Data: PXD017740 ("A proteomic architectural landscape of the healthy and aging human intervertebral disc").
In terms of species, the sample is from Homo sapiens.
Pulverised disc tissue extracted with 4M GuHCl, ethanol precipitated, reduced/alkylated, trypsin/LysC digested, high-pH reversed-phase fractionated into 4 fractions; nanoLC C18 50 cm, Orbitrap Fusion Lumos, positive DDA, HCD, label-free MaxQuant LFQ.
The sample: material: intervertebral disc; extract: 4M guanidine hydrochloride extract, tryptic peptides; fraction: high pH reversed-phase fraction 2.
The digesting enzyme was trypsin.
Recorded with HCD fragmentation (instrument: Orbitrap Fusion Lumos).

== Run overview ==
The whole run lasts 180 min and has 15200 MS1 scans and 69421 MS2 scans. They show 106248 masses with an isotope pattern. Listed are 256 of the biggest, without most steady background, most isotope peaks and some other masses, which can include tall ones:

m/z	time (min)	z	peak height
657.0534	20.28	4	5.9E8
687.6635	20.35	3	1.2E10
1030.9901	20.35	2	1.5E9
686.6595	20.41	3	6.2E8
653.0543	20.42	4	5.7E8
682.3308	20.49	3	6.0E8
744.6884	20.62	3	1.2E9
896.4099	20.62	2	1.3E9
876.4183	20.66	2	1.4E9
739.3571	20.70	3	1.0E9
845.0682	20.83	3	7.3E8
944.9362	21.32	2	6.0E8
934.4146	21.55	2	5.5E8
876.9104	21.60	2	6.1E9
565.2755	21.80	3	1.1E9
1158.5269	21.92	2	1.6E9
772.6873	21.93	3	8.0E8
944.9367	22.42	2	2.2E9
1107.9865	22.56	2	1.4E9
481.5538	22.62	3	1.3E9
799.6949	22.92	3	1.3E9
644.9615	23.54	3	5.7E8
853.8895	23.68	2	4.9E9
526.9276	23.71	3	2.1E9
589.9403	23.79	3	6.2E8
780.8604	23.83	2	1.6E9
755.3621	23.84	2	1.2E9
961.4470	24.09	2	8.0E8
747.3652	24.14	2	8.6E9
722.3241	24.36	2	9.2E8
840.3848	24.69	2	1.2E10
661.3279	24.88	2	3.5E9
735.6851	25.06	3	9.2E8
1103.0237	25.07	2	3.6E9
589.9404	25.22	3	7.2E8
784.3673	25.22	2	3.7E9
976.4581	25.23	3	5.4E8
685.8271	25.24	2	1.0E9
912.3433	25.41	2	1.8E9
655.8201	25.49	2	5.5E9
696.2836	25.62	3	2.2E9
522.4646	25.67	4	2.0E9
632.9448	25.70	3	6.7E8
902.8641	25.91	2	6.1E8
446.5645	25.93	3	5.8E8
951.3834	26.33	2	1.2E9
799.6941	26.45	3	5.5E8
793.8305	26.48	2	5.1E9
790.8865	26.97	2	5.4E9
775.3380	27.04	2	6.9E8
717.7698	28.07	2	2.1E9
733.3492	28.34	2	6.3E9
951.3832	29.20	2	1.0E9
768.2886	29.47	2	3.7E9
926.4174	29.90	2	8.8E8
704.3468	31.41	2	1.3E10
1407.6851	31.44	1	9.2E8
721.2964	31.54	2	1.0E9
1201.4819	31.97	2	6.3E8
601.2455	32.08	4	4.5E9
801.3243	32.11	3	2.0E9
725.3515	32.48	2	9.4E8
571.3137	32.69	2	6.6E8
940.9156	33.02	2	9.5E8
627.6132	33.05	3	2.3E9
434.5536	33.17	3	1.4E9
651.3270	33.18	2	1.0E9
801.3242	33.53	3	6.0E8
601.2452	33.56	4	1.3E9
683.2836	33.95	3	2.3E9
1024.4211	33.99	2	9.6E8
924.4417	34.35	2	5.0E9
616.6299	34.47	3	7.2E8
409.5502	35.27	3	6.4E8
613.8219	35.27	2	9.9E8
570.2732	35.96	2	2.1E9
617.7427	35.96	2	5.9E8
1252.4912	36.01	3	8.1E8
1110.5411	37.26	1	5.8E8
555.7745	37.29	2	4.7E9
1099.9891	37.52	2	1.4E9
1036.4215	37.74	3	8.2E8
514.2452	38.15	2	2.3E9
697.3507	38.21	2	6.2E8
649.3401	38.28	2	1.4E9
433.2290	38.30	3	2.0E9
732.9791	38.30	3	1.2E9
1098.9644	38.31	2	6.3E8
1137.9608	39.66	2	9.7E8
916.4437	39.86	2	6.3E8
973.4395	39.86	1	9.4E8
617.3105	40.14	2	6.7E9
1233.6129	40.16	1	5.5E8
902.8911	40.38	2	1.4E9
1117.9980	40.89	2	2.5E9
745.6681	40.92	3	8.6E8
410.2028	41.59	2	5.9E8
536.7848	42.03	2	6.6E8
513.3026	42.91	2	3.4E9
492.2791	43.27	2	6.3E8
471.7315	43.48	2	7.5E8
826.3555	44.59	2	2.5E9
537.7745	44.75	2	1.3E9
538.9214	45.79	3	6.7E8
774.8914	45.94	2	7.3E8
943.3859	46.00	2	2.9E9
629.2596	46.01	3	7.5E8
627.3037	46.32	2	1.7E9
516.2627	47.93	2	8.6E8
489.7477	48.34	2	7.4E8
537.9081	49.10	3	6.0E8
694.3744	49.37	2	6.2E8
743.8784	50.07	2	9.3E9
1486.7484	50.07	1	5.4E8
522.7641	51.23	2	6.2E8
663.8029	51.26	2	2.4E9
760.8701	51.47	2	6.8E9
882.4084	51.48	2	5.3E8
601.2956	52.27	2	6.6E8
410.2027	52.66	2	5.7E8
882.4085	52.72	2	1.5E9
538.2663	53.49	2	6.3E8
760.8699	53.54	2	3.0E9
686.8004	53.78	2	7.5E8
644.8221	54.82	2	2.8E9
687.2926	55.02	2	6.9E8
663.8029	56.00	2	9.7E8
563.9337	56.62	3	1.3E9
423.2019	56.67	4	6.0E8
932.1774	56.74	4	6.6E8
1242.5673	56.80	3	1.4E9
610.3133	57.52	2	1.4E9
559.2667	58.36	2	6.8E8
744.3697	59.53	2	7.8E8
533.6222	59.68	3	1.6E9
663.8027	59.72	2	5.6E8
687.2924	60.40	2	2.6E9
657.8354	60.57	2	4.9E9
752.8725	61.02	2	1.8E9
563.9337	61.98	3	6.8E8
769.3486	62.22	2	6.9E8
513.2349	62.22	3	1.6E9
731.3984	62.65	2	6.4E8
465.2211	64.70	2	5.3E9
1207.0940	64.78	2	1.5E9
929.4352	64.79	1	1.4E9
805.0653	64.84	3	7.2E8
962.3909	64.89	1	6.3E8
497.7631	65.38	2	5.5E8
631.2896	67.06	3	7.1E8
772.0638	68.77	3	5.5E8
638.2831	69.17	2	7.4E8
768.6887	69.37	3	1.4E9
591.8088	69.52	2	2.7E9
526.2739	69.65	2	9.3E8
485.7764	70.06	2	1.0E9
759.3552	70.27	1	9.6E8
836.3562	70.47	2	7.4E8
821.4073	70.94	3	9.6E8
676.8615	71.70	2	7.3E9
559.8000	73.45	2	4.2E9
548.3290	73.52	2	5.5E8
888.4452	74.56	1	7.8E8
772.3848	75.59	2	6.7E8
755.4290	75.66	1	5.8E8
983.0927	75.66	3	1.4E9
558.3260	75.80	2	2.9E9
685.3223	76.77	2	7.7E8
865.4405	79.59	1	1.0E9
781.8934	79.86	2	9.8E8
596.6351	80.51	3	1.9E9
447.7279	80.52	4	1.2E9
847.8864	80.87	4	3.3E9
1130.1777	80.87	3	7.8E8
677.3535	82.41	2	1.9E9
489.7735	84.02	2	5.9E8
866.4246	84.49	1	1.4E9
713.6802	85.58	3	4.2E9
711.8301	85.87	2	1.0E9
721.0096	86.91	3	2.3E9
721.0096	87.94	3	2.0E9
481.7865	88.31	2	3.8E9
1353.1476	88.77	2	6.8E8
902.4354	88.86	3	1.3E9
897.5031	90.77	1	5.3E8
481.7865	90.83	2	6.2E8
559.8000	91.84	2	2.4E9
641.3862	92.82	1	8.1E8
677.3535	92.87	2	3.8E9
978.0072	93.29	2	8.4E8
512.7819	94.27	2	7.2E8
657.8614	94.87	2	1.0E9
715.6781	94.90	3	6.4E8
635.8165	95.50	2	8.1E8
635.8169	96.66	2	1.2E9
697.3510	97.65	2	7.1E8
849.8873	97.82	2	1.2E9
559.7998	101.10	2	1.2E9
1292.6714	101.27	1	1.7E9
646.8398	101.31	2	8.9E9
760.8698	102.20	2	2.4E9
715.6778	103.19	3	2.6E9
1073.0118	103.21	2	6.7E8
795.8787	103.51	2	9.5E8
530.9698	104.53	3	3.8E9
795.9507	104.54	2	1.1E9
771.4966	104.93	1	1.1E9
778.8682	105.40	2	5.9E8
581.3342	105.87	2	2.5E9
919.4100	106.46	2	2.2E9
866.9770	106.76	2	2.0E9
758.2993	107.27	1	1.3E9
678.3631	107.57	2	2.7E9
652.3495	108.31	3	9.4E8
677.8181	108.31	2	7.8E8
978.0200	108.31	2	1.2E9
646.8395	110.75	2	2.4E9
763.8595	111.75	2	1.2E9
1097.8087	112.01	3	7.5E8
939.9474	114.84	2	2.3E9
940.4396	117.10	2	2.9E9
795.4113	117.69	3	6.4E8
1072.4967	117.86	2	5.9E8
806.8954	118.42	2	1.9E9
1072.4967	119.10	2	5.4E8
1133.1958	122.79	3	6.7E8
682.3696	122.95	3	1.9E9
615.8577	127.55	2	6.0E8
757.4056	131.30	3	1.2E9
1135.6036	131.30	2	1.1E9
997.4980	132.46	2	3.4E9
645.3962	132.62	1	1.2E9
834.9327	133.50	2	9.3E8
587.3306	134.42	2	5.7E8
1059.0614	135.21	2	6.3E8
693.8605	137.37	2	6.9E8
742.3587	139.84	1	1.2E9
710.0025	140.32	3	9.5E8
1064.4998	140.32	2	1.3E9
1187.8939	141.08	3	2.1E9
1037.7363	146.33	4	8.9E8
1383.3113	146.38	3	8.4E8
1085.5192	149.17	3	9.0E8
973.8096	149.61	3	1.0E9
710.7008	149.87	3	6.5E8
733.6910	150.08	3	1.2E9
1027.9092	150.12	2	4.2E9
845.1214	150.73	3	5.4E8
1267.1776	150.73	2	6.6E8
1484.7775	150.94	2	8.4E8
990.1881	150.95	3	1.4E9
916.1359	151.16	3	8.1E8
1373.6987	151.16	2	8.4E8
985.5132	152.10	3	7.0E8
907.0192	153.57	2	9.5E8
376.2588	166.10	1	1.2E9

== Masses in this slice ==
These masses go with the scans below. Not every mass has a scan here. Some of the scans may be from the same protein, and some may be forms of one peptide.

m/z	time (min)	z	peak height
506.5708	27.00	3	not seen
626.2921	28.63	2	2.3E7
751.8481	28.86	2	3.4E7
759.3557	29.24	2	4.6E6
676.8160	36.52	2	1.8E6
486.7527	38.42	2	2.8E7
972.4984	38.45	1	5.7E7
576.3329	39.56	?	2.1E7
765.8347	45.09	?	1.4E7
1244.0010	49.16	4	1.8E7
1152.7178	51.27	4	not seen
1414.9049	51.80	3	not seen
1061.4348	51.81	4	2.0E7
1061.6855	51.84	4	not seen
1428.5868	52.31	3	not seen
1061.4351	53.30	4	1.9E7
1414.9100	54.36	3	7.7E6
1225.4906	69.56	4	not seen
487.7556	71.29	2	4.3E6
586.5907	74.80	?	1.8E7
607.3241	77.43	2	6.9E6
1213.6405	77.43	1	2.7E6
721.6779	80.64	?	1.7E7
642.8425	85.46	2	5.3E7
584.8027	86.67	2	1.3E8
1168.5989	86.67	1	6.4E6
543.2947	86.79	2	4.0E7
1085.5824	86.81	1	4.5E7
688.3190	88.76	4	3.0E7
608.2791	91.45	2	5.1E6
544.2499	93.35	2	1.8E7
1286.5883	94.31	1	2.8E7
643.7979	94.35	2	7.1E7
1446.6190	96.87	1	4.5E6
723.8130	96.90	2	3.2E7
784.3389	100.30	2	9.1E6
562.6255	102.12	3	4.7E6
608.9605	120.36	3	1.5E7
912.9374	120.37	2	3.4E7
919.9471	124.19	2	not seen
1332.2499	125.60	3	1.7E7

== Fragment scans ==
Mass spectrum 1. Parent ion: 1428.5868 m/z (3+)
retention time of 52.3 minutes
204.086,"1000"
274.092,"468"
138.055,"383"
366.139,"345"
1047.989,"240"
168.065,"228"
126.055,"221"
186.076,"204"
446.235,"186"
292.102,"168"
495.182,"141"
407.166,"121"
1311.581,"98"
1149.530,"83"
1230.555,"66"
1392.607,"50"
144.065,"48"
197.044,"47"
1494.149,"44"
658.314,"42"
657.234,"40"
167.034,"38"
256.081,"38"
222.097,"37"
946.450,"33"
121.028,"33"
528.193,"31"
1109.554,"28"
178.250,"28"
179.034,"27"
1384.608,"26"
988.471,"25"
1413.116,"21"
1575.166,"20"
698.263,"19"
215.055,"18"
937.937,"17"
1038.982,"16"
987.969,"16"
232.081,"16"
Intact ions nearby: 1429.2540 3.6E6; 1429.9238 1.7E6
Peaks accounted for: none made
Best hit: none found

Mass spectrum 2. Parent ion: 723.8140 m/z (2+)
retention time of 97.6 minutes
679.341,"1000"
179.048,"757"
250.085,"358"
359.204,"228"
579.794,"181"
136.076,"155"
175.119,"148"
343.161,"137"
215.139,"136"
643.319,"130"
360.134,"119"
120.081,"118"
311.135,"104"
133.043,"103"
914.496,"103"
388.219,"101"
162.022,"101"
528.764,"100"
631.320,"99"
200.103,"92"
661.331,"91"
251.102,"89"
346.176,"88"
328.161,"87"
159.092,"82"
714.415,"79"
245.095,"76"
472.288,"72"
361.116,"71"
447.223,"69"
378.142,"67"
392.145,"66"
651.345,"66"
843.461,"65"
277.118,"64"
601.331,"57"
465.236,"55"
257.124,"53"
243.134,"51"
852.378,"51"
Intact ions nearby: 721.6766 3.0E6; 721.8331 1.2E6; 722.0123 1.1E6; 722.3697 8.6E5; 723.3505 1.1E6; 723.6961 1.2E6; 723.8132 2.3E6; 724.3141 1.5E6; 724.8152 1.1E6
Peaks accounted for:
- y1 +C(cam), 179.048
- y2 +A, 250.085
- y3 +Q, 378.142
- b2 +YS, 251.102
- b4 +LT, 465.236
- y3-H2O, 360.134
- y3-NH3, 361.116
- b3-H2O, 346.176
- b4-H2O, 447.223
- b7-H2O, 852.378
- internal-AQQ, 328.161
- imm. F, 120.081
- imm. C(cam), 133.043
- imm. Y, 136.076
Best hit: YSLTFEEAQQAC(cam) 0.90

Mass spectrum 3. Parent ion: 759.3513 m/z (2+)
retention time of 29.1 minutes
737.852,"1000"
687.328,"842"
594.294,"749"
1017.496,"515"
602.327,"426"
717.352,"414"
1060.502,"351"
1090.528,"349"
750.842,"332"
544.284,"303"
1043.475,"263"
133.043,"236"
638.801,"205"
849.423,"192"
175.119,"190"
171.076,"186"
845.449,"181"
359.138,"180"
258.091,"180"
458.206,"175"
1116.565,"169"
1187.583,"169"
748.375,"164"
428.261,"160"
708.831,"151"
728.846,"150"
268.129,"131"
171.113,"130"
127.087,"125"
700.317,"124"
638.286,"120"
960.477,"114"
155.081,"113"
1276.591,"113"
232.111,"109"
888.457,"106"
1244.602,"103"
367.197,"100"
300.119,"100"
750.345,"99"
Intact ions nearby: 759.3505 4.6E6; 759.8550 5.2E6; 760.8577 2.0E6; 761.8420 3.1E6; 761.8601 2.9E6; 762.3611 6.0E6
Peaks accounted for: none made
Best hit: no confident match

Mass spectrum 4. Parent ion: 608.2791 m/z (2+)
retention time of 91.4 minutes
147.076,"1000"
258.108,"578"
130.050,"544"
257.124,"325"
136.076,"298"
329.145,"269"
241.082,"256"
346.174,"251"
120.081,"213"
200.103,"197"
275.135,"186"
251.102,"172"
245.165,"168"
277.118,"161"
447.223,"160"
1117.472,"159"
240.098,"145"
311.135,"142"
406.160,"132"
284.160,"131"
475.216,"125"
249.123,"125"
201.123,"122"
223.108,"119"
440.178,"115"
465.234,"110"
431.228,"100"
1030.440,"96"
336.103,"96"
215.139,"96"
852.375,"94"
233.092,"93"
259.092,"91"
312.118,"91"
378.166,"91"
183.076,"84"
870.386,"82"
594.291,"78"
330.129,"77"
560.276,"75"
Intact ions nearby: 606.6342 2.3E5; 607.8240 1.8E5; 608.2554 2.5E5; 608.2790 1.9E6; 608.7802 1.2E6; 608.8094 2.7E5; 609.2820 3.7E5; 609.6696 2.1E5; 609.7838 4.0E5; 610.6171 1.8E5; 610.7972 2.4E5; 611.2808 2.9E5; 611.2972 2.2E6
Relative to scan 2, this peptide measures about 231.07 Da lighter. The peaks in common include scan 2's b2 and b4. Shifted by that mass: that scan's y3 to 147.076 (y1 here).
Peaks accounted for:
- y1 +Q, 147.076
- y2 +Q, 275.135
- y3 +A, 346.174
- y4 +E, 475.216
- y7 +TFE, 852.375
- b2 +YS, 251.102
- b4 +LT, 465.234
- b7 +FEE, 870.386
- y1-NH3, 130.050
- y2-H2O, 257.124
- y2-NH3, 258.108
- y3-NH3, 329.145
- b2-H2O, 233.092
- b4-H2O, 447.223
- b5-H2O, 594.291
- a2, 223.108
- internal-AQ, 200.103
- internal-SL, 201.123
- internal-LT, 215.139
- internal-EE-H2O, 241.082
- internal-TF, 249.123
- internal-EE, 259.092
- internal-FE, 277.118
- internal-EEA-H2O, 312.118
- internal-EEA, 330.129
- internal-TFE, 378.166
- internal-FEE, 406.160
- imm. F, 120.081
- imm. Y, 136.076
Best hit: YSLTFEEAQQ 0.99

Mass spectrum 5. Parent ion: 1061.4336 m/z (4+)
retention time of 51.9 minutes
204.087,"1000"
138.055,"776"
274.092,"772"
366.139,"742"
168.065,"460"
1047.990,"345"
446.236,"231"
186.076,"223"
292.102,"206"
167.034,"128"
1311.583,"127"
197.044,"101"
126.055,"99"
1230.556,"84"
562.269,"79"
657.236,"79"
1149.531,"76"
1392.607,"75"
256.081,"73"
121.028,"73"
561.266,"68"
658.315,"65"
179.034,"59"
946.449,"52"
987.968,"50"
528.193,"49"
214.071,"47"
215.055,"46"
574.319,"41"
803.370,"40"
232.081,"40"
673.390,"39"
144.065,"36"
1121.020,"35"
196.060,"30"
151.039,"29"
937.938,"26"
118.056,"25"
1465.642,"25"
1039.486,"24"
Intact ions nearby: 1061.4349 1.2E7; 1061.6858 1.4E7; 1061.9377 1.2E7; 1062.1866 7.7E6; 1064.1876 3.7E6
Peaks accounted for: none made
Best hit: none found

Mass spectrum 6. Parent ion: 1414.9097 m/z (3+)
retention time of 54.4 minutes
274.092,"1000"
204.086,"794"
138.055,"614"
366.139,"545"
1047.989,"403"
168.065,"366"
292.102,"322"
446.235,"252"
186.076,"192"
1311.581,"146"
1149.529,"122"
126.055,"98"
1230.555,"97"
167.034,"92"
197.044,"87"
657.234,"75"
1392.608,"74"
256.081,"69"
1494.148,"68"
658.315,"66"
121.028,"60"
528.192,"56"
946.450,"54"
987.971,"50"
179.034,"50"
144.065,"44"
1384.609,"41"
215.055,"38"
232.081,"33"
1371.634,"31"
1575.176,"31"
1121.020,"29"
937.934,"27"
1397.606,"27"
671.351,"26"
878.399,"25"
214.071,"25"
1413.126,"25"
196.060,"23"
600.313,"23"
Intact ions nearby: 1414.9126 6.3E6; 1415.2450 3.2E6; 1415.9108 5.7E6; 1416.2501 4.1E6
Peaks accounted for:
- y4, 446.235
- y6 +PD, 658.315
- y8 +GY, 878.399
- b5, 600.313
- b6 +A, 671.351
- HexNAc fragment oxonium, 138.055
- HexNAc fragment oxonium, 144.065
- HexNAc-2H2O oxonium, 168.065
- HexNAc-H2O oxonium, 186.076
- HexNAc oxonium, 204.086
- NeuAc-H2O oxonium, 274.092
- NeuAc oxonium, 292.102
- HexHexNAc oxonium, 366.139
- Hex2HexNAc oxonium, 528.192
- HexHexNAcNeuAc oxonium, 657.234
- Y0^2+, 946.450
- Y1^2+, 1047.989
- Y1+Fuc^2+, 1121.020
- Y2^2+, 1149.529
- Y3^2+, 1230.555
- Y4^2+, 1311.581
- Y5^2+, 1392.608
Best hit: TVYVHAN(HexNAc4Hex5Fuc1NeuAc2)QTGYPDPSSR 0.90

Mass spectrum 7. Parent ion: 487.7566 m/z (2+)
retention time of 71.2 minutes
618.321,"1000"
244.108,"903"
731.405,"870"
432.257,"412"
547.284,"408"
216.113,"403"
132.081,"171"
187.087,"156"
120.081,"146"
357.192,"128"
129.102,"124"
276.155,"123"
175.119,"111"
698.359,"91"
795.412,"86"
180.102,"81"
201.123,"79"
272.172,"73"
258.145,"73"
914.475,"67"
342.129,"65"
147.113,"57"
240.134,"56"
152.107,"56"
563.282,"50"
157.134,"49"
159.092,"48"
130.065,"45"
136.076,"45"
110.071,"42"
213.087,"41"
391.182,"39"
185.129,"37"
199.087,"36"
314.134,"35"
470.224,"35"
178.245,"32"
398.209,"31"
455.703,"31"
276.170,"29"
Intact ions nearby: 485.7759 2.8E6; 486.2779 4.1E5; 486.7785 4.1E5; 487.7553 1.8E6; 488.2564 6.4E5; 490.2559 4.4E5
Peaks accounted for:
- y1 +R, 175.119
- y4 +GSL, 432.257
- y5 +D, 547.284
- y6 +A, 618.321
- y7 +L, 731.405
- b2 +GW, 244.108
- b3 +L, 357.192
- a2, 216.113
- internal-LA-CO, 157.134
- internal-LA, 185.129
- internal-SL, 201.123
- internal-GSL-H2O, 240.134
- internal-GSL, 258.145
- imm. W, 159.092
Best hit: GWLADGSLR 0.99

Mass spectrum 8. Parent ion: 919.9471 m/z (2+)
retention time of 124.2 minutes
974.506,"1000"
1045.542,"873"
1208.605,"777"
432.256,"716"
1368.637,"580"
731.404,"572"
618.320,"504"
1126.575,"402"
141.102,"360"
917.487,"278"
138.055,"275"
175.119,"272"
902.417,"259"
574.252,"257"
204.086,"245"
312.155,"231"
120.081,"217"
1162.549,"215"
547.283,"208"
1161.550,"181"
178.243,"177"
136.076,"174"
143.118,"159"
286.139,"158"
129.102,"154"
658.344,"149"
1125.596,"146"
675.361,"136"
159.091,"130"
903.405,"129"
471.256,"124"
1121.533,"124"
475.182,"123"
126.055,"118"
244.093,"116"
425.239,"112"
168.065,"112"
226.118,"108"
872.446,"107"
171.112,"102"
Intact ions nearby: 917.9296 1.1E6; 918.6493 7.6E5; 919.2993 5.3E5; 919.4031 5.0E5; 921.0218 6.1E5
Against scan 7, this peptide measures about 864.38 Da heavier. The peaks in common include scan 7's y1, y4, y5, y6 and y7.
Peaks accounted for:
- y1 +R, 175.119
- y4 +GSL, 432.256
- y5 +D, 547.283
- y6 +A, 618.320
- y7 +L, 731.404
- y8 +W, 917.487
- y9 +G, 974.506
- y10 +A, 1045.542
- y11 +Y, 1208.605
- y12 +C(cam), 1368.637
- b2 +GL, 171.112
- b3 +D, 286.139
- b4 +K(cam), 471.256
- a2, 143.118
- internal-ADG, 244.093
- imm. Y, 136.076
- imm. W, 159.091
Best hit: GLDK(cam)C(cam)YAGWLADGSLR 0.70; or another sequence or form 0.30

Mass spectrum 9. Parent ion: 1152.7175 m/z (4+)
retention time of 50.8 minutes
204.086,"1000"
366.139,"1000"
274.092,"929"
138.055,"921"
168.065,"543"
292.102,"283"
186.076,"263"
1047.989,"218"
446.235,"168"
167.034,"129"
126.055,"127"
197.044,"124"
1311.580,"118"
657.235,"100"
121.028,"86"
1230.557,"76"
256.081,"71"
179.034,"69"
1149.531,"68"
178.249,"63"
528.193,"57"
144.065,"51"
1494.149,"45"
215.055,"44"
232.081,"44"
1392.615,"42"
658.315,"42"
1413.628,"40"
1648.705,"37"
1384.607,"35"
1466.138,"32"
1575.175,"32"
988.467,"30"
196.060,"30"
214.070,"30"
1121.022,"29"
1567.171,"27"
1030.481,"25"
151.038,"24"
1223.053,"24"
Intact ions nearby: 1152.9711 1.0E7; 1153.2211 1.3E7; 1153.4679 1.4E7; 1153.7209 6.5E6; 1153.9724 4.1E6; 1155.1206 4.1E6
Peaks accounted for: none made
Best hit: no confident match

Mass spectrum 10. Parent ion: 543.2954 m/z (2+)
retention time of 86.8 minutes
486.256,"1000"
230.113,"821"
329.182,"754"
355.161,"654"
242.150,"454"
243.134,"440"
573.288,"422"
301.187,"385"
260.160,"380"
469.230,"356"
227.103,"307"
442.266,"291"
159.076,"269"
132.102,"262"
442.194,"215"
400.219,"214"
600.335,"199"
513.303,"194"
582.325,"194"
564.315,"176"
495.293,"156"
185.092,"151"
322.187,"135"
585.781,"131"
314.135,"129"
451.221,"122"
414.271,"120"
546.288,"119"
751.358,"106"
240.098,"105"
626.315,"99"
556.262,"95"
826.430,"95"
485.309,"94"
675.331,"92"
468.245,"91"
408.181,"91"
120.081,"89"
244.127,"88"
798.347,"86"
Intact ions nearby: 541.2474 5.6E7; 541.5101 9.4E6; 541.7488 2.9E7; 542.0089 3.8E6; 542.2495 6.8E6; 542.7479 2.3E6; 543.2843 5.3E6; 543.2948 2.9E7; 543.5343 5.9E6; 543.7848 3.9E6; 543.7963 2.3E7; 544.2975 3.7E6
Peaks accounted for:
- y1 +L, 132.102
- y2 +Q, 260.160
- y4 +PE, 486.256
- y5 +S, 573.288
- b2 +TG, 159.076
- b3 +A, 230.113
- b4 +V, 329.182
- b5 +I, 442.266
- b6 +A, 513.303
- b7 +S, 600.335
- b9 +PE, 826.430
- y2-H2O, 242.150
- y2-NH3, 243.134
- y4-H2O, 468.245
- y4-NH3, 469.230
- y5-NH3, 556.262
- y6-H2O, 626.315
- b6-H2O, 495.293
- b7-H2O, 582.325
- a4, 301.187
- a5, 414.271
- a6, 485.309
- internal-SP, 185.092
- internal-PE, 227.103
- internal-SPE, 314.135
- internal-PEQ, 355.161
- internal-SPEQ, 442.194
Best hit: TGAVIASPEQL 0.99

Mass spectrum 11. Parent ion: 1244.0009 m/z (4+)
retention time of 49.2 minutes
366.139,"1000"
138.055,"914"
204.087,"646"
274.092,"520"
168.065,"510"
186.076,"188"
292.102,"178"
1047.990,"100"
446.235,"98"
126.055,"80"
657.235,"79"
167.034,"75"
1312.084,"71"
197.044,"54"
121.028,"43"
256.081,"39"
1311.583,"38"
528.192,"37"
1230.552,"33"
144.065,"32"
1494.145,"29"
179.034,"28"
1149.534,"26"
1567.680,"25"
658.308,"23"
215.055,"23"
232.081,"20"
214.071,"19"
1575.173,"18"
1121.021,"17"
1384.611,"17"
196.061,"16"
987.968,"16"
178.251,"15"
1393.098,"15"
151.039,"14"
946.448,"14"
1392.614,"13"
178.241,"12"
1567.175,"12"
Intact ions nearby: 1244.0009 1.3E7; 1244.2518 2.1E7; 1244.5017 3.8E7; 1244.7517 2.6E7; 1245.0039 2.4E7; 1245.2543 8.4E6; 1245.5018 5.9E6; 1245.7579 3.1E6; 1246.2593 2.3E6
Peaks accounted for: none made
Best hit: not identified

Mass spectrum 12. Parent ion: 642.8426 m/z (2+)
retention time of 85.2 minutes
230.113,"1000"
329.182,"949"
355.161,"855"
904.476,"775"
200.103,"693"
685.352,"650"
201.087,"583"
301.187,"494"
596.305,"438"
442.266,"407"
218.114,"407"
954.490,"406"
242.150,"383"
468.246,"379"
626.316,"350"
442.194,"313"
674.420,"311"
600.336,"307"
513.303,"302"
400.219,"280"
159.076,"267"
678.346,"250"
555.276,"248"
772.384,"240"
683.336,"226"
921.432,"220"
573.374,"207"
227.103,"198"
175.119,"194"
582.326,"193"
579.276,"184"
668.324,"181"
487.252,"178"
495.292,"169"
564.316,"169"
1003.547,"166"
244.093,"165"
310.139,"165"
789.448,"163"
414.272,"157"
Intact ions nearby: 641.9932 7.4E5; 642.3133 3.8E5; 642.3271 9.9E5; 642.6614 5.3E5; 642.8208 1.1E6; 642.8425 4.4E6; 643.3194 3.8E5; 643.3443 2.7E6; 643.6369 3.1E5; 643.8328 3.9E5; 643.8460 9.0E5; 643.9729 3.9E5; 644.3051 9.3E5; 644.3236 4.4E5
Relative to scan 10, the neutral mass is about 199.09 Da heavier. Shared peaks include that scan's b2, b3, b4, b5, b6 and b7. Moved by the same mass: that scan's y4 to 685.352 (y6 here), y5 to 772.384 (y7 here).
Peaks accounted for:
- y2 +QA, 218.114
- y6, 685.352
- y7 +S, 772.384
- b2 +TG, 159.076
- b3 +A, 230.113
- b4 +V, 329.182
- b5 +I, 442.266
- b6 +A, 513.303
- b7 +S, 600.336
- b10 +PEQ, 954.490
- y2-H2O, 200.103
- y2-NH3, 201.087
- y6-NH3, 668.324
- b6-H2O, 495.292
- b7-H2O, 582.326
- a4, 301.187
- a5, 414.272
- internal-PE, 227.103
- internal-QL, 242.150
- internal-PEQ, 355.161
- internal-SPEQ, 442.194
- internal-PEQL, 468.246
- internal-PEQLQ, 596.305
Best hit: TGAVIASPEQLQA 0.99

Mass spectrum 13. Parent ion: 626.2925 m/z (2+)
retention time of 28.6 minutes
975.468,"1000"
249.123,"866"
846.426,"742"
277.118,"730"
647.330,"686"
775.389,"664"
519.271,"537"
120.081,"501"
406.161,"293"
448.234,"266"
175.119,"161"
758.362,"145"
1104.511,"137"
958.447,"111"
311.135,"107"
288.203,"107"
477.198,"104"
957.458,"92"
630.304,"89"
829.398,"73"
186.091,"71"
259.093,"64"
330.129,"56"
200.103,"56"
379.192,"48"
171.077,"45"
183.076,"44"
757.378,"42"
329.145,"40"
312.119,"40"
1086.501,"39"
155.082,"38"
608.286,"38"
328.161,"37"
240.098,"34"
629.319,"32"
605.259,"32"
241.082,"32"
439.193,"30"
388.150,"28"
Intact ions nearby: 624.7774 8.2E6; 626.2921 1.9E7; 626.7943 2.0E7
Peaks accounted for:
- y1 +R, 175.119
- y2 +L, 288.203
- y3 +C(cam), 448.234
- y4 +A, 519.271
- y5 +Q, 647.330
- y6 +Q, 775.389
- y7 +A, 846.426
- y8 +E, 975.468
- y9 +E, 1104.511
- b2 +FE, 277.118
- b3 +E, 406.161
- b4 +A, 477.198
- b5 +Q, 605.259
- y5-NH3, 630.304
- y6-NH3, 758.362
- y7-NH3, 829.398
- y8-H2O, 957.458
- y8-NH3, 958.447
- y9-H2O, 1086.501
- b3-H2O, 388.150
- a2, 249.123
- internal-AQ, 200.103
- internal-EE-H2O, 241.082
- internal-EE, 259.093
- internal-EAQ-H2O, 311.135
- internal-EEA-H2O, 312.119
- internal-AQQ, 328.161
- internal-EAQ, 329.145
- internal-EEA, 330.129
- imm. F, 120.081
Best hit: FEEAQQAC(cam)LR 0.99

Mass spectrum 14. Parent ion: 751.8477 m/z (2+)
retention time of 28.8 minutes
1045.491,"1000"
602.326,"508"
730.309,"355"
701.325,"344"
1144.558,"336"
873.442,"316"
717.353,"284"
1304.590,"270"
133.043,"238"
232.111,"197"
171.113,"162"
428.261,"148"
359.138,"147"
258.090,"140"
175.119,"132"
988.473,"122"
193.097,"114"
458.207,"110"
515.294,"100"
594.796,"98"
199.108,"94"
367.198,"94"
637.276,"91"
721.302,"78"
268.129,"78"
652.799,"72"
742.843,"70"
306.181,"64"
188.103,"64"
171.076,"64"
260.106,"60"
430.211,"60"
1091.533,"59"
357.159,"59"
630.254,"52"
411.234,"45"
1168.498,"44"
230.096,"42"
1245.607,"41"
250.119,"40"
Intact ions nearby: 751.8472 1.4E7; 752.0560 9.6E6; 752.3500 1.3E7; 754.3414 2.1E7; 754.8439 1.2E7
Peaks accounted for:
- y1 +R, 175.119
- y4 +PGV, 428.261
- y5 +S, 515.294
- y6 +S, 602.326
- y7 +D, 717.353
- y8 +K(fo), 873.442
- y9 +D, 988.473
- y10 +G, 1045.491
- y11 +V, 1144.558
- y12 +C(cam), 1304.590
- y12^2+, 652.799
- y13^2+ +P, 701.325
- b2 +TP, 199.108
- b3 +C(cam), 359.138
- b4 +V, 458.207
- b6 +GD, 630.254
- y4-NH3, 411.234
- a2, 171.113
- a4, 430.211
- precursor-H2O^2+, 742.843
- internal-PC(cam)-CO, 230.096
- internal-C(cam)V-CO, 232.111
- internal-PC(cam), 258.090
- internal-C(cam)V, 260.106
- internal-PC(cam)V, 357.159
- imm. C(cam), 133.043
Best hit: TPC(cam)VGDK(fo)DSSPGVR 0.90

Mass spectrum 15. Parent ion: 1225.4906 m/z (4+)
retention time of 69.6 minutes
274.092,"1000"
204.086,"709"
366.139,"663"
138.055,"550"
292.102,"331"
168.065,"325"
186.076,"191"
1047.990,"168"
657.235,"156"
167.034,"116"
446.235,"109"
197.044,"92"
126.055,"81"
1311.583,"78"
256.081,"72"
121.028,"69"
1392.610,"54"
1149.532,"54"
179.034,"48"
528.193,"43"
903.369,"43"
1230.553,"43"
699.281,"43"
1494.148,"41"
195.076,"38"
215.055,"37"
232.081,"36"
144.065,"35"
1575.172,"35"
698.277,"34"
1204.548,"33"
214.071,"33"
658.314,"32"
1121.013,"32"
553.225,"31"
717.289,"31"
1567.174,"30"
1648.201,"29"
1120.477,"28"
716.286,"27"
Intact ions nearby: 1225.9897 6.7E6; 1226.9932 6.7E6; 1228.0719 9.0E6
Peaks accounted for: none made
Best hit: no peptide assigned

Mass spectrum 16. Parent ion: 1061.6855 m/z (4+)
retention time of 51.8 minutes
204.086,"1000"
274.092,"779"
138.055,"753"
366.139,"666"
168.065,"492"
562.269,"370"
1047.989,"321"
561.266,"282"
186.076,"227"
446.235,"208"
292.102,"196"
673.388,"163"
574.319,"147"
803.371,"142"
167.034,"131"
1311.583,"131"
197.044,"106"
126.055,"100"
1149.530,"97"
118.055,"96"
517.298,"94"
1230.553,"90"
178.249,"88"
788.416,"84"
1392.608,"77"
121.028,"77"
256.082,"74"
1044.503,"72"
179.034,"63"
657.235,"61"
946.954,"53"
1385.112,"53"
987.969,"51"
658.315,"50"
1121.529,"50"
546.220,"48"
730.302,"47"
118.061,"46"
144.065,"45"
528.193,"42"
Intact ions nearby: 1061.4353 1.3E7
Peaks accounted for: none made
Best hit: no reliable match

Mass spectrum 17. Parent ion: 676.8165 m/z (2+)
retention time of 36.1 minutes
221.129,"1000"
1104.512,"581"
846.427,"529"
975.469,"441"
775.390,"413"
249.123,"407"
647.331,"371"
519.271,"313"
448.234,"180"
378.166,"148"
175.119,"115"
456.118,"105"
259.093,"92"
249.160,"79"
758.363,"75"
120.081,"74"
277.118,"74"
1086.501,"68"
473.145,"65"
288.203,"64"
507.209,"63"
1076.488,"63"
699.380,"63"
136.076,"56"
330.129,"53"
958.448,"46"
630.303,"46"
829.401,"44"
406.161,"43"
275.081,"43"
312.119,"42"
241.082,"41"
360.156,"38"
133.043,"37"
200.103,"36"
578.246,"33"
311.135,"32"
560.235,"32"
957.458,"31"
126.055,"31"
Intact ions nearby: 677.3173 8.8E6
Relative to scan 13, this peptide measures about 101.05 Da heavier. The peaks in common include that scan's y2, y3, y4, y5, y6, y7, y8 and y9. Moved by the same mass: scan 13's b2 to 378.166 (b3 here), b3 to 507.209 (b4 here), b4 to 578.246 (b5 here).
Peaks accounted for:
- y1 +R, 175.119
- y2 +L, 288.203
- y3 +C(cam), 448.234
- y4 +A, 519.271
- y5 +Q, 647.331
- y6 +Q, 775.390
- y7 +A, 846.427
- y8 +E, 975.469
- y9 +E, 1104.512
- b2 +TF, 249.123
- b3 +E, 378.166
- b4 +E, 507.209
- b5 +A, 578.246
- y5-NH3, 630.303
- y6-NH3, 758.363
- y7-NH3, 829.401
- y8-H2O, 957.458
- y8-NH3, 958.448
- y9-H2O, 1086.501
- b3-H2O, 360.156
- b5-H2O, 560.235
- a2, 221.129
- internal-AQ, 200.103
- internal-EE-H2O, 241.082
- internal-EE, 259.093
- internal-FE, 277.118
- internal-EEA-H2O, 312.119
- internal-EEA, 330.129
- internal-FEE, 406.161
- imm. F, 120.081
- imm. C(cam), 133.043
Best hit: TFEEAQQAC(cam)LR 0.99

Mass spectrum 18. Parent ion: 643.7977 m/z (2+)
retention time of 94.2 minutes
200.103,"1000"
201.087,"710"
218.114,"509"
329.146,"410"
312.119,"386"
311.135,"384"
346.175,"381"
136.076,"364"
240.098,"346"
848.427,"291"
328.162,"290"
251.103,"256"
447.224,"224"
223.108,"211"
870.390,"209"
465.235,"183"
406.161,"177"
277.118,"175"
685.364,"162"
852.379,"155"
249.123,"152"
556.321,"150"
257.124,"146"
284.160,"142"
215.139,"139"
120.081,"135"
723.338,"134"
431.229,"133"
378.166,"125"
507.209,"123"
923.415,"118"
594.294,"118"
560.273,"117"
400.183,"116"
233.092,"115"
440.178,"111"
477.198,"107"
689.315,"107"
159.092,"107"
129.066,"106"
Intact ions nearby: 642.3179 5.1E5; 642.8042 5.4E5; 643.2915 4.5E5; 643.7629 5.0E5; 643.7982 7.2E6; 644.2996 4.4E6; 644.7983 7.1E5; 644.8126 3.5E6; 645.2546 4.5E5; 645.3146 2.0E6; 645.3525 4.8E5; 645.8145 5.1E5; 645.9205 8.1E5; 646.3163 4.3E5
Relative to scan 4, this peptide measures about 71.04 Da heavier. Recurring here: that scan's b2, b4 and b7. Moved by the same mass: that scan's y1 to 218.114 (y2 here), y2 to 346.175 (y3 here), y7 to 923.415 (y8 here).
Peaks accounted for:
- y2 +QA, 218.114
- y3 +Q, 346.175
- y8, 923.415
- b2 +YS, 251.103
- b4 +LT, 465.235
- b7 +FEE, 870.390
- y2-H2O, 200.103
- y2-NH3, 201.087
- y3-H2O, 328.162
- y3-NH3, 329.146
- y4-NH3, 400.183
- b2-H2O, 233.092
- b4-H2O, 447.224
- b5-H2O, 594.294
- b6-H2O, 723.338
- b7-H2O, 852.379
- a2, 223.108
- internal-LT, 215.139
- internal-TF, 249.123
- internal-QQ, 257.124
- internal-FE, 277.118
- internal-TFE, 378.166
- internal-FEE, 406.161
- internal-FEEA, 477.198
- internal-TFEE, 507.209
- imm. F, 120.081
- imm. Y, 136.076
Best hit: YSLTFEEAQQA 0.99

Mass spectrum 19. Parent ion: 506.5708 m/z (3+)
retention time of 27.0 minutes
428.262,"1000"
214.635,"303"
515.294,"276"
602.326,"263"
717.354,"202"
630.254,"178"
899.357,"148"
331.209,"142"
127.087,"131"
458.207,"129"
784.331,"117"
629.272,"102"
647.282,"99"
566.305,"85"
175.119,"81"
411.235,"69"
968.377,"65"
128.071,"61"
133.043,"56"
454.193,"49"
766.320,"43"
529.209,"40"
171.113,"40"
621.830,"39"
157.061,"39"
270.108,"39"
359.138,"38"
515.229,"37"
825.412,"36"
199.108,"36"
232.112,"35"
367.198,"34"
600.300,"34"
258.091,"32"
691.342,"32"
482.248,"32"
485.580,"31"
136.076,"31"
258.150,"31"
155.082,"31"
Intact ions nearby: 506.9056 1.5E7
Peaks accounted for: none made
Best hit: not identified

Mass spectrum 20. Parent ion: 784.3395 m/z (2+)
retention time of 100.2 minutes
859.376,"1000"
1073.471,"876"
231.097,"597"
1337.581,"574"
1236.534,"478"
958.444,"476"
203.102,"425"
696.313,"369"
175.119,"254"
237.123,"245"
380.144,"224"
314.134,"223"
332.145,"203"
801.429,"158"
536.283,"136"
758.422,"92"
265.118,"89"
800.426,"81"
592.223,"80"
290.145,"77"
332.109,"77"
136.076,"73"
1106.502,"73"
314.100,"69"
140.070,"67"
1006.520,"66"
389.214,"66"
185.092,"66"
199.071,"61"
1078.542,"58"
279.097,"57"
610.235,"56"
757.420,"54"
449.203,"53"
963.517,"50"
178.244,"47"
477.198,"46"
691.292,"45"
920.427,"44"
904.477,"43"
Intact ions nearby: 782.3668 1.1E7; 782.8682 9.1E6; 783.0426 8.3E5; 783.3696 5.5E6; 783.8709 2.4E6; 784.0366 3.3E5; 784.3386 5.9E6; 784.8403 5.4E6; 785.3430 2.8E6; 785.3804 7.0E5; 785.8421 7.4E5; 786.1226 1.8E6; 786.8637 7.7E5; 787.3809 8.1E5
Peaks accounted for:
- y1 +R, 175.119
- y2 +D, 290.145
- y3 +V, 389.214
- y4 +F, 536.283
- y5 +C(cam), 696.313
- y6 +Y, 859.376
- y7 +V, 958.444
- y8 +D, 1073.471
- y9 +Y, 1236.534
- y10 +T, 1337.581
- b2 +TE, 231.097
- b3 +T, 332.145
- b5 +YD, 610.235
- b3-H2O, 314.134
- b4-H2O, 477.198
- b5-H2O, 592.223
- b6-H2O, 691.292
- a2, 203.102
- internal-TY-CO, 237.123
- internal-TY, 265.118
- internal-YD, 279.097
- internal-TYD, 380.144
- imm. Y, 136.076
Best hit: TETYDVYC(cam)FVDR 0.99

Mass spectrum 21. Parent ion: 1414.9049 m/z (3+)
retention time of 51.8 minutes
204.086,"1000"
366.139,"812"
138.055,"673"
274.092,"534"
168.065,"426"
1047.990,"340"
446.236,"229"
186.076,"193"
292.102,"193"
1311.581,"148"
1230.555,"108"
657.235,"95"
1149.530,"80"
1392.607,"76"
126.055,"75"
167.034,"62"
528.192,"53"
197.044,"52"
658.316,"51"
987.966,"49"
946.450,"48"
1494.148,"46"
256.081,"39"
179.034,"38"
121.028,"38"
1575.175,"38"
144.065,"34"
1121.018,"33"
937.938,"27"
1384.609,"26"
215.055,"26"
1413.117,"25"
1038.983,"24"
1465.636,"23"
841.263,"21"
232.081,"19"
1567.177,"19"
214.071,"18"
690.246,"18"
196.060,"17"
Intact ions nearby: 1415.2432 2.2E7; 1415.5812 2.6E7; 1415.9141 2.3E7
Peaks accounted for: none made
Best hit: unidentified

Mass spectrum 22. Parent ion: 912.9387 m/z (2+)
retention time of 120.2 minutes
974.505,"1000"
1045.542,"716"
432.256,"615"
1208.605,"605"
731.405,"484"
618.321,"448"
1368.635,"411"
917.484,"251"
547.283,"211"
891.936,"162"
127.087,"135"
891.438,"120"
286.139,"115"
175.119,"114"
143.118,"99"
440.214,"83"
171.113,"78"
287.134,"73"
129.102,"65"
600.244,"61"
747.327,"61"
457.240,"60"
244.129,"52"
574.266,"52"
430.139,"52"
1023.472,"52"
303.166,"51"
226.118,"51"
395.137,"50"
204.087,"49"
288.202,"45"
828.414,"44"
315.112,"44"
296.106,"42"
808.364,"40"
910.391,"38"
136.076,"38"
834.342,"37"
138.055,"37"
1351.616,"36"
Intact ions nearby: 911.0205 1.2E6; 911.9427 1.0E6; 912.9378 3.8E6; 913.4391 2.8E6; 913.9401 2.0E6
Against scan 7, the neutral mass is about 850.36 Da heavier. Shared peaks include scan 7's y1, y4, y5, y6 and y7.
Peaks accounted for:
- y1 +R, 175.119
- y2 +L, 288.202
- y4 +GS, 432.256
- y5 +D, 547.283
- y6 +A, 618.321
- y7 +L, 731.405
- y8 +W, 917.484
- y9 +G, 974.505
- y10 +A, 1045.542
- y11 +Y, 1208.605
- y12 +C(cam), 1368.635
- b2 +GL, 171.113
- b3 +D, 286.139
- b4 +K(carb), 457.240
- y12-NH3, 1351.616
- b4-NH3, 440.214
- b5-NH3, 600.244
- b7-NH3, 834.342
- a2, 143.118
- internal-DK(carb), 287.134
- internal-C(cam)YA, 395.137
- imm. Y, 136.076
Best hit: GLDK(carb)C(cam)YAGWLADGSLR 0.90

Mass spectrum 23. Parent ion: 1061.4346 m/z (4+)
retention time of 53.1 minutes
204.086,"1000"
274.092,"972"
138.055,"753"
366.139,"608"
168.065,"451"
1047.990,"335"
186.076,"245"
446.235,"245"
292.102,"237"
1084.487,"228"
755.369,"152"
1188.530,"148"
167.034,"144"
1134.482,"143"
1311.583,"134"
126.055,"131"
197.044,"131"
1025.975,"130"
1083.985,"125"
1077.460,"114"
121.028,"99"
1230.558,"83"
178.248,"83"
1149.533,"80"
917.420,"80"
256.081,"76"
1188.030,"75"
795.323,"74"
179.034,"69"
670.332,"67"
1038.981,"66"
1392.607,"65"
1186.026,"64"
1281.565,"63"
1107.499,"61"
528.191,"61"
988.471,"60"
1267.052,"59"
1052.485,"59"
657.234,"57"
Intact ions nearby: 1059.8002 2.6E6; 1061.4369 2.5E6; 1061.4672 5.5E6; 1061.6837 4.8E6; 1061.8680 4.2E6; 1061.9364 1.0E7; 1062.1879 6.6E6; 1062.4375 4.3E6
Peaks accounted for: none made
Best hit: none found

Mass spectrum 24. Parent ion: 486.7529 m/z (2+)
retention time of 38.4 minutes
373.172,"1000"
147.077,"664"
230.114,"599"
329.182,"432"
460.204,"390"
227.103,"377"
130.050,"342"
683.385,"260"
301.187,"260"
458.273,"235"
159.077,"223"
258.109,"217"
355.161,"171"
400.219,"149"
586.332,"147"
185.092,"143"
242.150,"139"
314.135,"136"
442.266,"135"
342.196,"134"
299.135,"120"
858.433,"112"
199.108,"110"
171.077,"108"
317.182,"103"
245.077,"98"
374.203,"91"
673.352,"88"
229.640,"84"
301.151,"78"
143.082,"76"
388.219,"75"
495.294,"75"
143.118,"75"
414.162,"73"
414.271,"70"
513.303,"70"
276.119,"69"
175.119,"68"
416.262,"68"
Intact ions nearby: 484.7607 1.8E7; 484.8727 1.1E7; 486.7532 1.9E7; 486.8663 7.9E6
Compared with scan 10, this peptide measures about 113.08 Da lighter. The peaks in common include scan 10's b2, b3, b4, b5 and b6. Moved by the same mass: that scan's y2 to 147.077 (y1 here), y4 to 373.172 (y3 here), y5 to 460.204 (y4 here).
Peaks accounted for:
- y1 +Q, 147.077
- y2 +E, 276.119
- y3 +P, 373.172
- y4 +S, 460.204
- b2 +TG, 159.077
- b3 +A, 230.114
- b4 +V, 329.182
- b5 +I, 442.266
- b6 +A, 513.303
- y1-NH3, 130.050
- y2-H2O, 258.109
- y3-H2O, 355.161
- b6-H2O, 495.294
- a4, 301.187
- a5, 414.271
- internal-SP, 185.092
- internal-PE-CO, 199.108
- internal-PE, 227.103
- internal-SPE, 314.135
Best hit: TGAVIASPEQ 0.99

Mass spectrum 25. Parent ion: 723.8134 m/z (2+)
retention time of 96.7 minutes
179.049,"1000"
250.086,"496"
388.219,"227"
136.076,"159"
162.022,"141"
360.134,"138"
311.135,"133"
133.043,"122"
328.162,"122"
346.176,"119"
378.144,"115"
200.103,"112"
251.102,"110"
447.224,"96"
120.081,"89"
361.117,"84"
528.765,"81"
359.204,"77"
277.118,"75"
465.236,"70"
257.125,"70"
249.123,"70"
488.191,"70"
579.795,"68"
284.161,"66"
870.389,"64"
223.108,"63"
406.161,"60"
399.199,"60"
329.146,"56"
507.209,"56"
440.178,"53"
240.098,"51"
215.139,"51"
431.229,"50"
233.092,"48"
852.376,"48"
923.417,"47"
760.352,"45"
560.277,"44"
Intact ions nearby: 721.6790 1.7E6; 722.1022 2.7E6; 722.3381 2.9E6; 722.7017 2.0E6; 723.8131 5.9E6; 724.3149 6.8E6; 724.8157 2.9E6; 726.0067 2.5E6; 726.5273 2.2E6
Same precursor as scan 2. The peaks in common include that scan's b2, b4, y1, y2 and y3.
Peaks accounted for:
- y1 +C(cam), 179.049
- y2 +A, 250.086
- y3 +Q, 378.144
- b2 +YS, 251.102
- b4 +LT, 465.236
- b7 +FEE, 870.389
- y3-H2O, 360.134
- y3-NH3, 361.117
- y4-H2O, 488.191
- b2-H2O, 233.092
- b3-H2O, 346.176
- b4-H2O, 447.224
- b7-H2O, 852.376
- b8-H2O, 923.417
- a2, 223.108
- internal-AQ, 200.103
- internal-LT, 215.139
- internal-TF, 249.123
- internal-QQ, 257.125
- internal-FE, 277.118
- internal-EAQ-H2O, 311.135
- internal-AQQ, 328.162
- internal-EAQ, 329.146
- internal-AQQA, 399.199
- internal-FEE, 406.161
- internal-TFEE, 507.209
- imm. F, 120.081
- imm. C(cam), 133.043
- imm. Y, 136.076
Best hit: YSLTFEEAQQAC(cam) 0.99

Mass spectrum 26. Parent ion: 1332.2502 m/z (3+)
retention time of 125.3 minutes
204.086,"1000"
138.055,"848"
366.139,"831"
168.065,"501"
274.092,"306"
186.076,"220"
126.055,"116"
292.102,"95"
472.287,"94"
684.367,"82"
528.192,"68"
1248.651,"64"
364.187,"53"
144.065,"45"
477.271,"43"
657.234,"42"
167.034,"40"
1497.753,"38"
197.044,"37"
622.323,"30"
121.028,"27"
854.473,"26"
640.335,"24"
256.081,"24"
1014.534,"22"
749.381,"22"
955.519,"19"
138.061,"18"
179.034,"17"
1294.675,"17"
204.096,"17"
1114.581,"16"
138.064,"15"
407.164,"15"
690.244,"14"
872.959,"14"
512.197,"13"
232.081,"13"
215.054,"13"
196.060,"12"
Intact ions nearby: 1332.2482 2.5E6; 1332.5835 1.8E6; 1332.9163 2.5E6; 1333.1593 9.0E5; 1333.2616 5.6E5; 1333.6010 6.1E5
Peaks accounted for: none made
Best hit: no reliable match

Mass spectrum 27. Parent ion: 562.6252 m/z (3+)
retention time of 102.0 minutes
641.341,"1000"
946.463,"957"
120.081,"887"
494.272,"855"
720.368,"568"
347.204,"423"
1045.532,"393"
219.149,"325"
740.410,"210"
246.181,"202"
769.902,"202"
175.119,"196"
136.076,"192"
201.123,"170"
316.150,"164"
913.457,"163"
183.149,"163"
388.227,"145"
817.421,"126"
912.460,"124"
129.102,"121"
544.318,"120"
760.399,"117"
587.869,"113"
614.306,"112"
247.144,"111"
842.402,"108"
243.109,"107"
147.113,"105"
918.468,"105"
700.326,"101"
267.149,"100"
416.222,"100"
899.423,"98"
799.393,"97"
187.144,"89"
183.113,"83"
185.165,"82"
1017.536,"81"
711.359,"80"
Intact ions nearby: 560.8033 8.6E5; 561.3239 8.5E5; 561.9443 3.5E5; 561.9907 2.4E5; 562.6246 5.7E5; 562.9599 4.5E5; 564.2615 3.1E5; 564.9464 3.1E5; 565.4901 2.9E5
Peaks accounted for:
- y1 +R, 175.119
- y3 +AT, 347.204
- y4 +F, 494.272
- y5 +F, 641.341
- y6 +V, 740.410
- y12^2+, 720.368
- y13^2+ +V, 769.902
- b2 +FV, 247.144
- b6, 760.399
- b7 +G, 817.421
- b8 +E, 946.463
- b9 +V, 1045.532
- y12-H2O^2+, 711.359
- a2, 219.149
- a8, 918.468
- a9, 1017.536
- imm. F, 120.081
Best hit: FVDRLEGEVFFATR 0.99

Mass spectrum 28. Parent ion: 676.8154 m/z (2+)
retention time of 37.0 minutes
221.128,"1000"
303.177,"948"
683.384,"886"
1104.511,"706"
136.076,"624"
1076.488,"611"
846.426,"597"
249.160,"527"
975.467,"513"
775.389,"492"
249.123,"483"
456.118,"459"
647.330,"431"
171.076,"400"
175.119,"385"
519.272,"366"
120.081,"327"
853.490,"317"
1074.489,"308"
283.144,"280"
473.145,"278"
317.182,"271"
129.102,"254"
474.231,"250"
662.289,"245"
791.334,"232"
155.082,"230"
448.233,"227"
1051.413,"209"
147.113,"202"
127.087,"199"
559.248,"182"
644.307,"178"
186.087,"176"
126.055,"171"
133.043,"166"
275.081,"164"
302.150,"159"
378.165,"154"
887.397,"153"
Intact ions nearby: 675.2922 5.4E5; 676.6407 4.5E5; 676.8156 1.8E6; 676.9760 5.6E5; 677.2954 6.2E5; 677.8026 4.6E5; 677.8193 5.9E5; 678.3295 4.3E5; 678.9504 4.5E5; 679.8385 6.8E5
The same precursor as scan 17. Shared peaks include that scan's y1, y3, y4, y5, y6, y7, y8 and y9.
Peaks accounted for:
- y1 +R, 175.119
- y3 +C(cam)L, 448.233
- y4 +A, 519.272
- y5 +Q, 647.330
- y6 +Q, 775.389
- y7 +A, 846.426
- y8 +E, 975.467
- y9 +E, 1104.511
- b2 +TF, 249.123
- b3 +E, 378.165
- b8-H2O, 887.397
- a2, 221.128
- imm. F, 120.081
- imm. C(cam), 133.043
Best hit: TFEEAQQAC(cam)LR 0.99

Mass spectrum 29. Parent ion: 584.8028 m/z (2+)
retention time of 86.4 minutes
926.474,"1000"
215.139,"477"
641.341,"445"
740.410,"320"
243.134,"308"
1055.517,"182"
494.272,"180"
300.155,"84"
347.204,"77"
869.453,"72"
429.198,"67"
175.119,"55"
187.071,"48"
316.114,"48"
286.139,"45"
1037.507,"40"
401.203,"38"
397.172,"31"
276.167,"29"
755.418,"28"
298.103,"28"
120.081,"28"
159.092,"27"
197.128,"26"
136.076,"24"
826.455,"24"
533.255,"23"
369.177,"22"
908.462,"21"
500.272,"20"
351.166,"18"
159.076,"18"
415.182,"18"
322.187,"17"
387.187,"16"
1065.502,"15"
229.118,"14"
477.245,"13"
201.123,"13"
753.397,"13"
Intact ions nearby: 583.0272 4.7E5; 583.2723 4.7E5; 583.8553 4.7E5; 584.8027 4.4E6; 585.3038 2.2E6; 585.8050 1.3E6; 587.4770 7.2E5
Compared with scan 27, this peptide measures about 517.26 Da lighter. Recurring here: scan 27's y1, y3, y4, y5 and y6. Moved by the same mass: that scan's b6 to 243.134 (b2 here), b7 to 300.155 (b3 here), b8 to 429.198 (b4 here).
Peaks accounted for:
- y1 +R, 175.119
- y2 +T, 276.167
- y3 +A, 347.204
- y4 +F, 494.272
- y5 +F, 641.341
- y6 +V, 740.410
- y7 +E, 869.453
- y8 +G, 926.474
- y9 +E, 1055.517
- b2 +LE, 243.134
- b3 +G, 300.155
- b4 +E, 429.198
- y4-NH3, 477.245
- y8-H2O, 908.462
- y9-H2O, 1037.507
- a2, 215.139
- a4, 401.203
- internal-EG-CO, 159.076
- internal-EG, 187.071
- internal-EV-CO, 201.123
- internal-EV, 229.118
- internal-GEV, 286.139
- internal-EGE-H2O, 298.103
- internal-EGE, 316.114
- internal-EGEV, 415.182
- imm. F, 120.081
Best hit: LEGEVFFATR 0.99

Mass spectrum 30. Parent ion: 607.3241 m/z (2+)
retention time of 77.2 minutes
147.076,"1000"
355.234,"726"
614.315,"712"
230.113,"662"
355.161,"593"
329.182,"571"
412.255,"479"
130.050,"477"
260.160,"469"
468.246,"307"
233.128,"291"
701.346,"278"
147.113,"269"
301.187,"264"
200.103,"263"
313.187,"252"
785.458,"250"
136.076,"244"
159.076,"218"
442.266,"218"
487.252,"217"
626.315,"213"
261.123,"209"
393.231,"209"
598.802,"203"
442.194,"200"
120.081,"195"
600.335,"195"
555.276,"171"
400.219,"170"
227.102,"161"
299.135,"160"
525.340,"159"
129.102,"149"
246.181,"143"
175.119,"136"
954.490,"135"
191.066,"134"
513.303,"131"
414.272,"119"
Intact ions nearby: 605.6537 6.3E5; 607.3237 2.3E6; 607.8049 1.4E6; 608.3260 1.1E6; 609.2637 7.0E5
Relative to scan 12, this peptide measures about 71.04 Da lighter. The peaks in common include that scan's b2, b3, b4, b5, b6, b7 and b10. Shifted by that mass: that scan's y2 to 147.076 (y1 here), y6 to 614.315 (y5 here), y7 to 701.346 (y6 here).
Peaks accounted for:
- y1 +Q, 147.076
- y2 +L, 260.160
- y5 +PEQ, 614.315
- y6 +S, 701.346
- b2 +TG, 159.076
- b3 +A, 230.113
- b4 +V, 329.182
- b5 +I, 442.266
- b6 +A, 513.303
- b7 +S, 600.335
- b10 +PEQ, 954.490
- y1-NH3, 130.050
- a4, 301.187
- a5, 414.272
- internal-PE, 227.102
- internal-PEQ, 355.161
- internal-AVIA, 355.234
- internal-SPEQ, 442.194
- internal-PEQL, 468.246
Best hit: TGAVIASPEQLQ 0.99

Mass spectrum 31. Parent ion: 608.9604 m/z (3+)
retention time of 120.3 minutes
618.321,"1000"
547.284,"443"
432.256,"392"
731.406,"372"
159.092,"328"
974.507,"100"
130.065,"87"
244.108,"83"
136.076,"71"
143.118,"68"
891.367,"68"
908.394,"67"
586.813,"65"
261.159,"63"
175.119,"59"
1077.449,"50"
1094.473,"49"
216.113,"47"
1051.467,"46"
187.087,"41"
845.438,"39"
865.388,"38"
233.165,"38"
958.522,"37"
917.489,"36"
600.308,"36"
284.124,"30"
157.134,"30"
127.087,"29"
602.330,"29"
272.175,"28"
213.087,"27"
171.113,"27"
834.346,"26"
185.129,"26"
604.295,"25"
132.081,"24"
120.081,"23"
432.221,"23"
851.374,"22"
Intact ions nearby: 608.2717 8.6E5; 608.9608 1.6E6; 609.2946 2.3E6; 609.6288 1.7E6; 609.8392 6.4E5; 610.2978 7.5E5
Same neutral mass as scan 22, in a different charge state and at about the same time. The peaks in common include that scan's b2, y1, y4, y5, y6, y7, y8 and y9.
Peaks accounted for:
- y1 +R, 175.119
- y4 +GSL, 432.256
- y5 +D, 547.284
- y6 +A, 618.321
- y7 +L, 731.406
- y8 +W, 917.489
- y9 +G, 974.507
- b2 +GL, 171.113
- b7, 851.374
- b8 +G, 908.394
- b9 +W, 1094.473
- y6-H2O, 600.308
- b7-NH3, 834.346
- b8-NH3, 891.367
- b9-NH3, 1077.449
- a2, 143.118
- internal-LA-CO, 157.134
- internal-LA, 185.129
- internal-GW-CO, 216.113
- internal-GW, 244.108
- imm. Y, 136.076
- imm. W, 159.092
Best hit: GLDK(carb)C(cam)YAGWLADGSLR 0.80; or (carb)-GLDKC(cam)YAGWLADGSLR 0.05; or another sequence or form 0.15
These differ only in where the modification sits.

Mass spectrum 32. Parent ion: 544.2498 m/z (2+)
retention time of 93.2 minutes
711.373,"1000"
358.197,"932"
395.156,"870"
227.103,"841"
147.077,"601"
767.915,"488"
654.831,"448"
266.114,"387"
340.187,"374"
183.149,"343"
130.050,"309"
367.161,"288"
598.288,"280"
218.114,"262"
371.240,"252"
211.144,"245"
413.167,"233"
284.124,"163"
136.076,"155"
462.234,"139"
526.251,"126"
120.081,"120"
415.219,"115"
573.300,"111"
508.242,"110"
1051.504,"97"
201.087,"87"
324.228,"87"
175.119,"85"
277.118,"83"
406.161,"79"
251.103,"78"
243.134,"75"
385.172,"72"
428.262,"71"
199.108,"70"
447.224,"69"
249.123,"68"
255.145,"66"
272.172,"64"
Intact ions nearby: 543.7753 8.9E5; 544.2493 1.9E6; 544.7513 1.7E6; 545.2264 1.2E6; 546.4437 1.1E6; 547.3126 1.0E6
Compared with scan 4, the neutral mass is about 128.06 Da lighter. Shared peaks include scan 4's b2 and y1. Moved by the same mass: scan 4's y3 to 218.114 (y2 here).
Peaks accounted for:
- y1 +Q, 147.077
- y2 +A, 218.114
- b2 +YS, 251.103
- y1-NH3, 130.050
- y2-NH3, 201.087
- b4-H2O, 447.224
- imm. F, 120.081
- imm. Y, 136.076
Best hit: YSLTFEEAQ 0.65; or another sequence or form 0.35

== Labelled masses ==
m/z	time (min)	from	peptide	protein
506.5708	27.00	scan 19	unassigned	-
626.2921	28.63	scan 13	FEEAQQAC(cam)LR	ACAN
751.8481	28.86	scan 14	TPC(cam)VGDK(fo)DSSPGVR	ACAN
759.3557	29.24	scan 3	unassigned	-
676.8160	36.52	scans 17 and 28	TFEEAQQAC(cam)LR	ACAN
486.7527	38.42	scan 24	TGAVIASPEQ	ACAN
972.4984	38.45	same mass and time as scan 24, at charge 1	TGAVIASPEQ	ACAN
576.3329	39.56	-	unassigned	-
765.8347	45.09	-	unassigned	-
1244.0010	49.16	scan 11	unassigned	-
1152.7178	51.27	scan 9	unassigned	-
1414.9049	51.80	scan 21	unassigned	-
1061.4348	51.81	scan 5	unassigned	-
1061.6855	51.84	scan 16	unassigned	-
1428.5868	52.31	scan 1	unassigned	-
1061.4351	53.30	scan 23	unassigned	-
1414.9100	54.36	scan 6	TVYVHAN(HexNAc4Hex5Fuc1NeuAc2)QTGYPDPSSR	ACAN
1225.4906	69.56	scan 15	unassigned	-
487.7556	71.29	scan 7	GWLADGSLR	ACAN
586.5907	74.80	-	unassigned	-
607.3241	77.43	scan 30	TGAVIASPEQLQ	ACAN
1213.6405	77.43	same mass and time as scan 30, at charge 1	TGAVIASPEQLQ	ACAN
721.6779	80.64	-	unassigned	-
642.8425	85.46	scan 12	TGAVIASPEQLQA	ACAN
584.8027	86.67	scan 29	LEGEVFFATR	ACAN
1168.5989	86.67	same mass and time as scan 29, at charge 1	LEGEVFFATR	ACAN
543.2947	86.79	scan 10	TGAVIASPEQL	ACAN
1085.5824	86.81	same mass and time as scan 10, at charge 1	TGAVIASPEQL	ACAN
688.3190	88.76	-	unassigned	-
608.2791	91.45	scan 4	YSLTFEEAQQ	ACAN
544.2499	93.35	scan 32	YSLTFEEAQ (uncertain)	ACAN, if the peptide is right
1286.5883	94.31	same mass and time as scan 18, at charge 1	YSLTFEEAQQA	ACAN
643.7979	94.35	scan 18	YSLTFEEAQQA	ACAN
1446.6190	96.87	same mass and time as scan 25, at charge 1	YSLTFEEAQQAC(cam)	ACAN
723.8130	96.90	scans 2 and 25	YSLTFEEAQQAC(cam)	ACAN
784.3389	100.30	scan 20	TETYDVYC(cam)FVDR	ACAN
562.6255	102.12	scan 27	FVDRLEGEVFFATR	ACAN
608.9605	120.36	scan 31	GLDK(carb)C(cam)YAGWLADGSLR (site uncertain)	ACAN
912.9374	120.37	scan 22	GLDK(carb)C(cam)YAGWLADGSLR	ACAN
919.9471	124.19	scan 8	GLDK(cam)C(cam)YAGWLADGSLR (uncertain)	ACAN, if the peptide is right
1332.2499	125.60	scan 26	unassigned	-

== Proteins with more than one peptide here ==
- Scans 2, 4, 6, 7, 10, 12, 13, 14, 17, 18, 20, 22, 24, 25, 27, 28, 29, 30 and 31: 16 peptides of Aggrecan core protein (ACAN, P16112). These scans cover residues 327-343, 489-515, 543-556, 564-585 and 618-633 of its 2530 residues. Scans 8 and 32 may belong here too.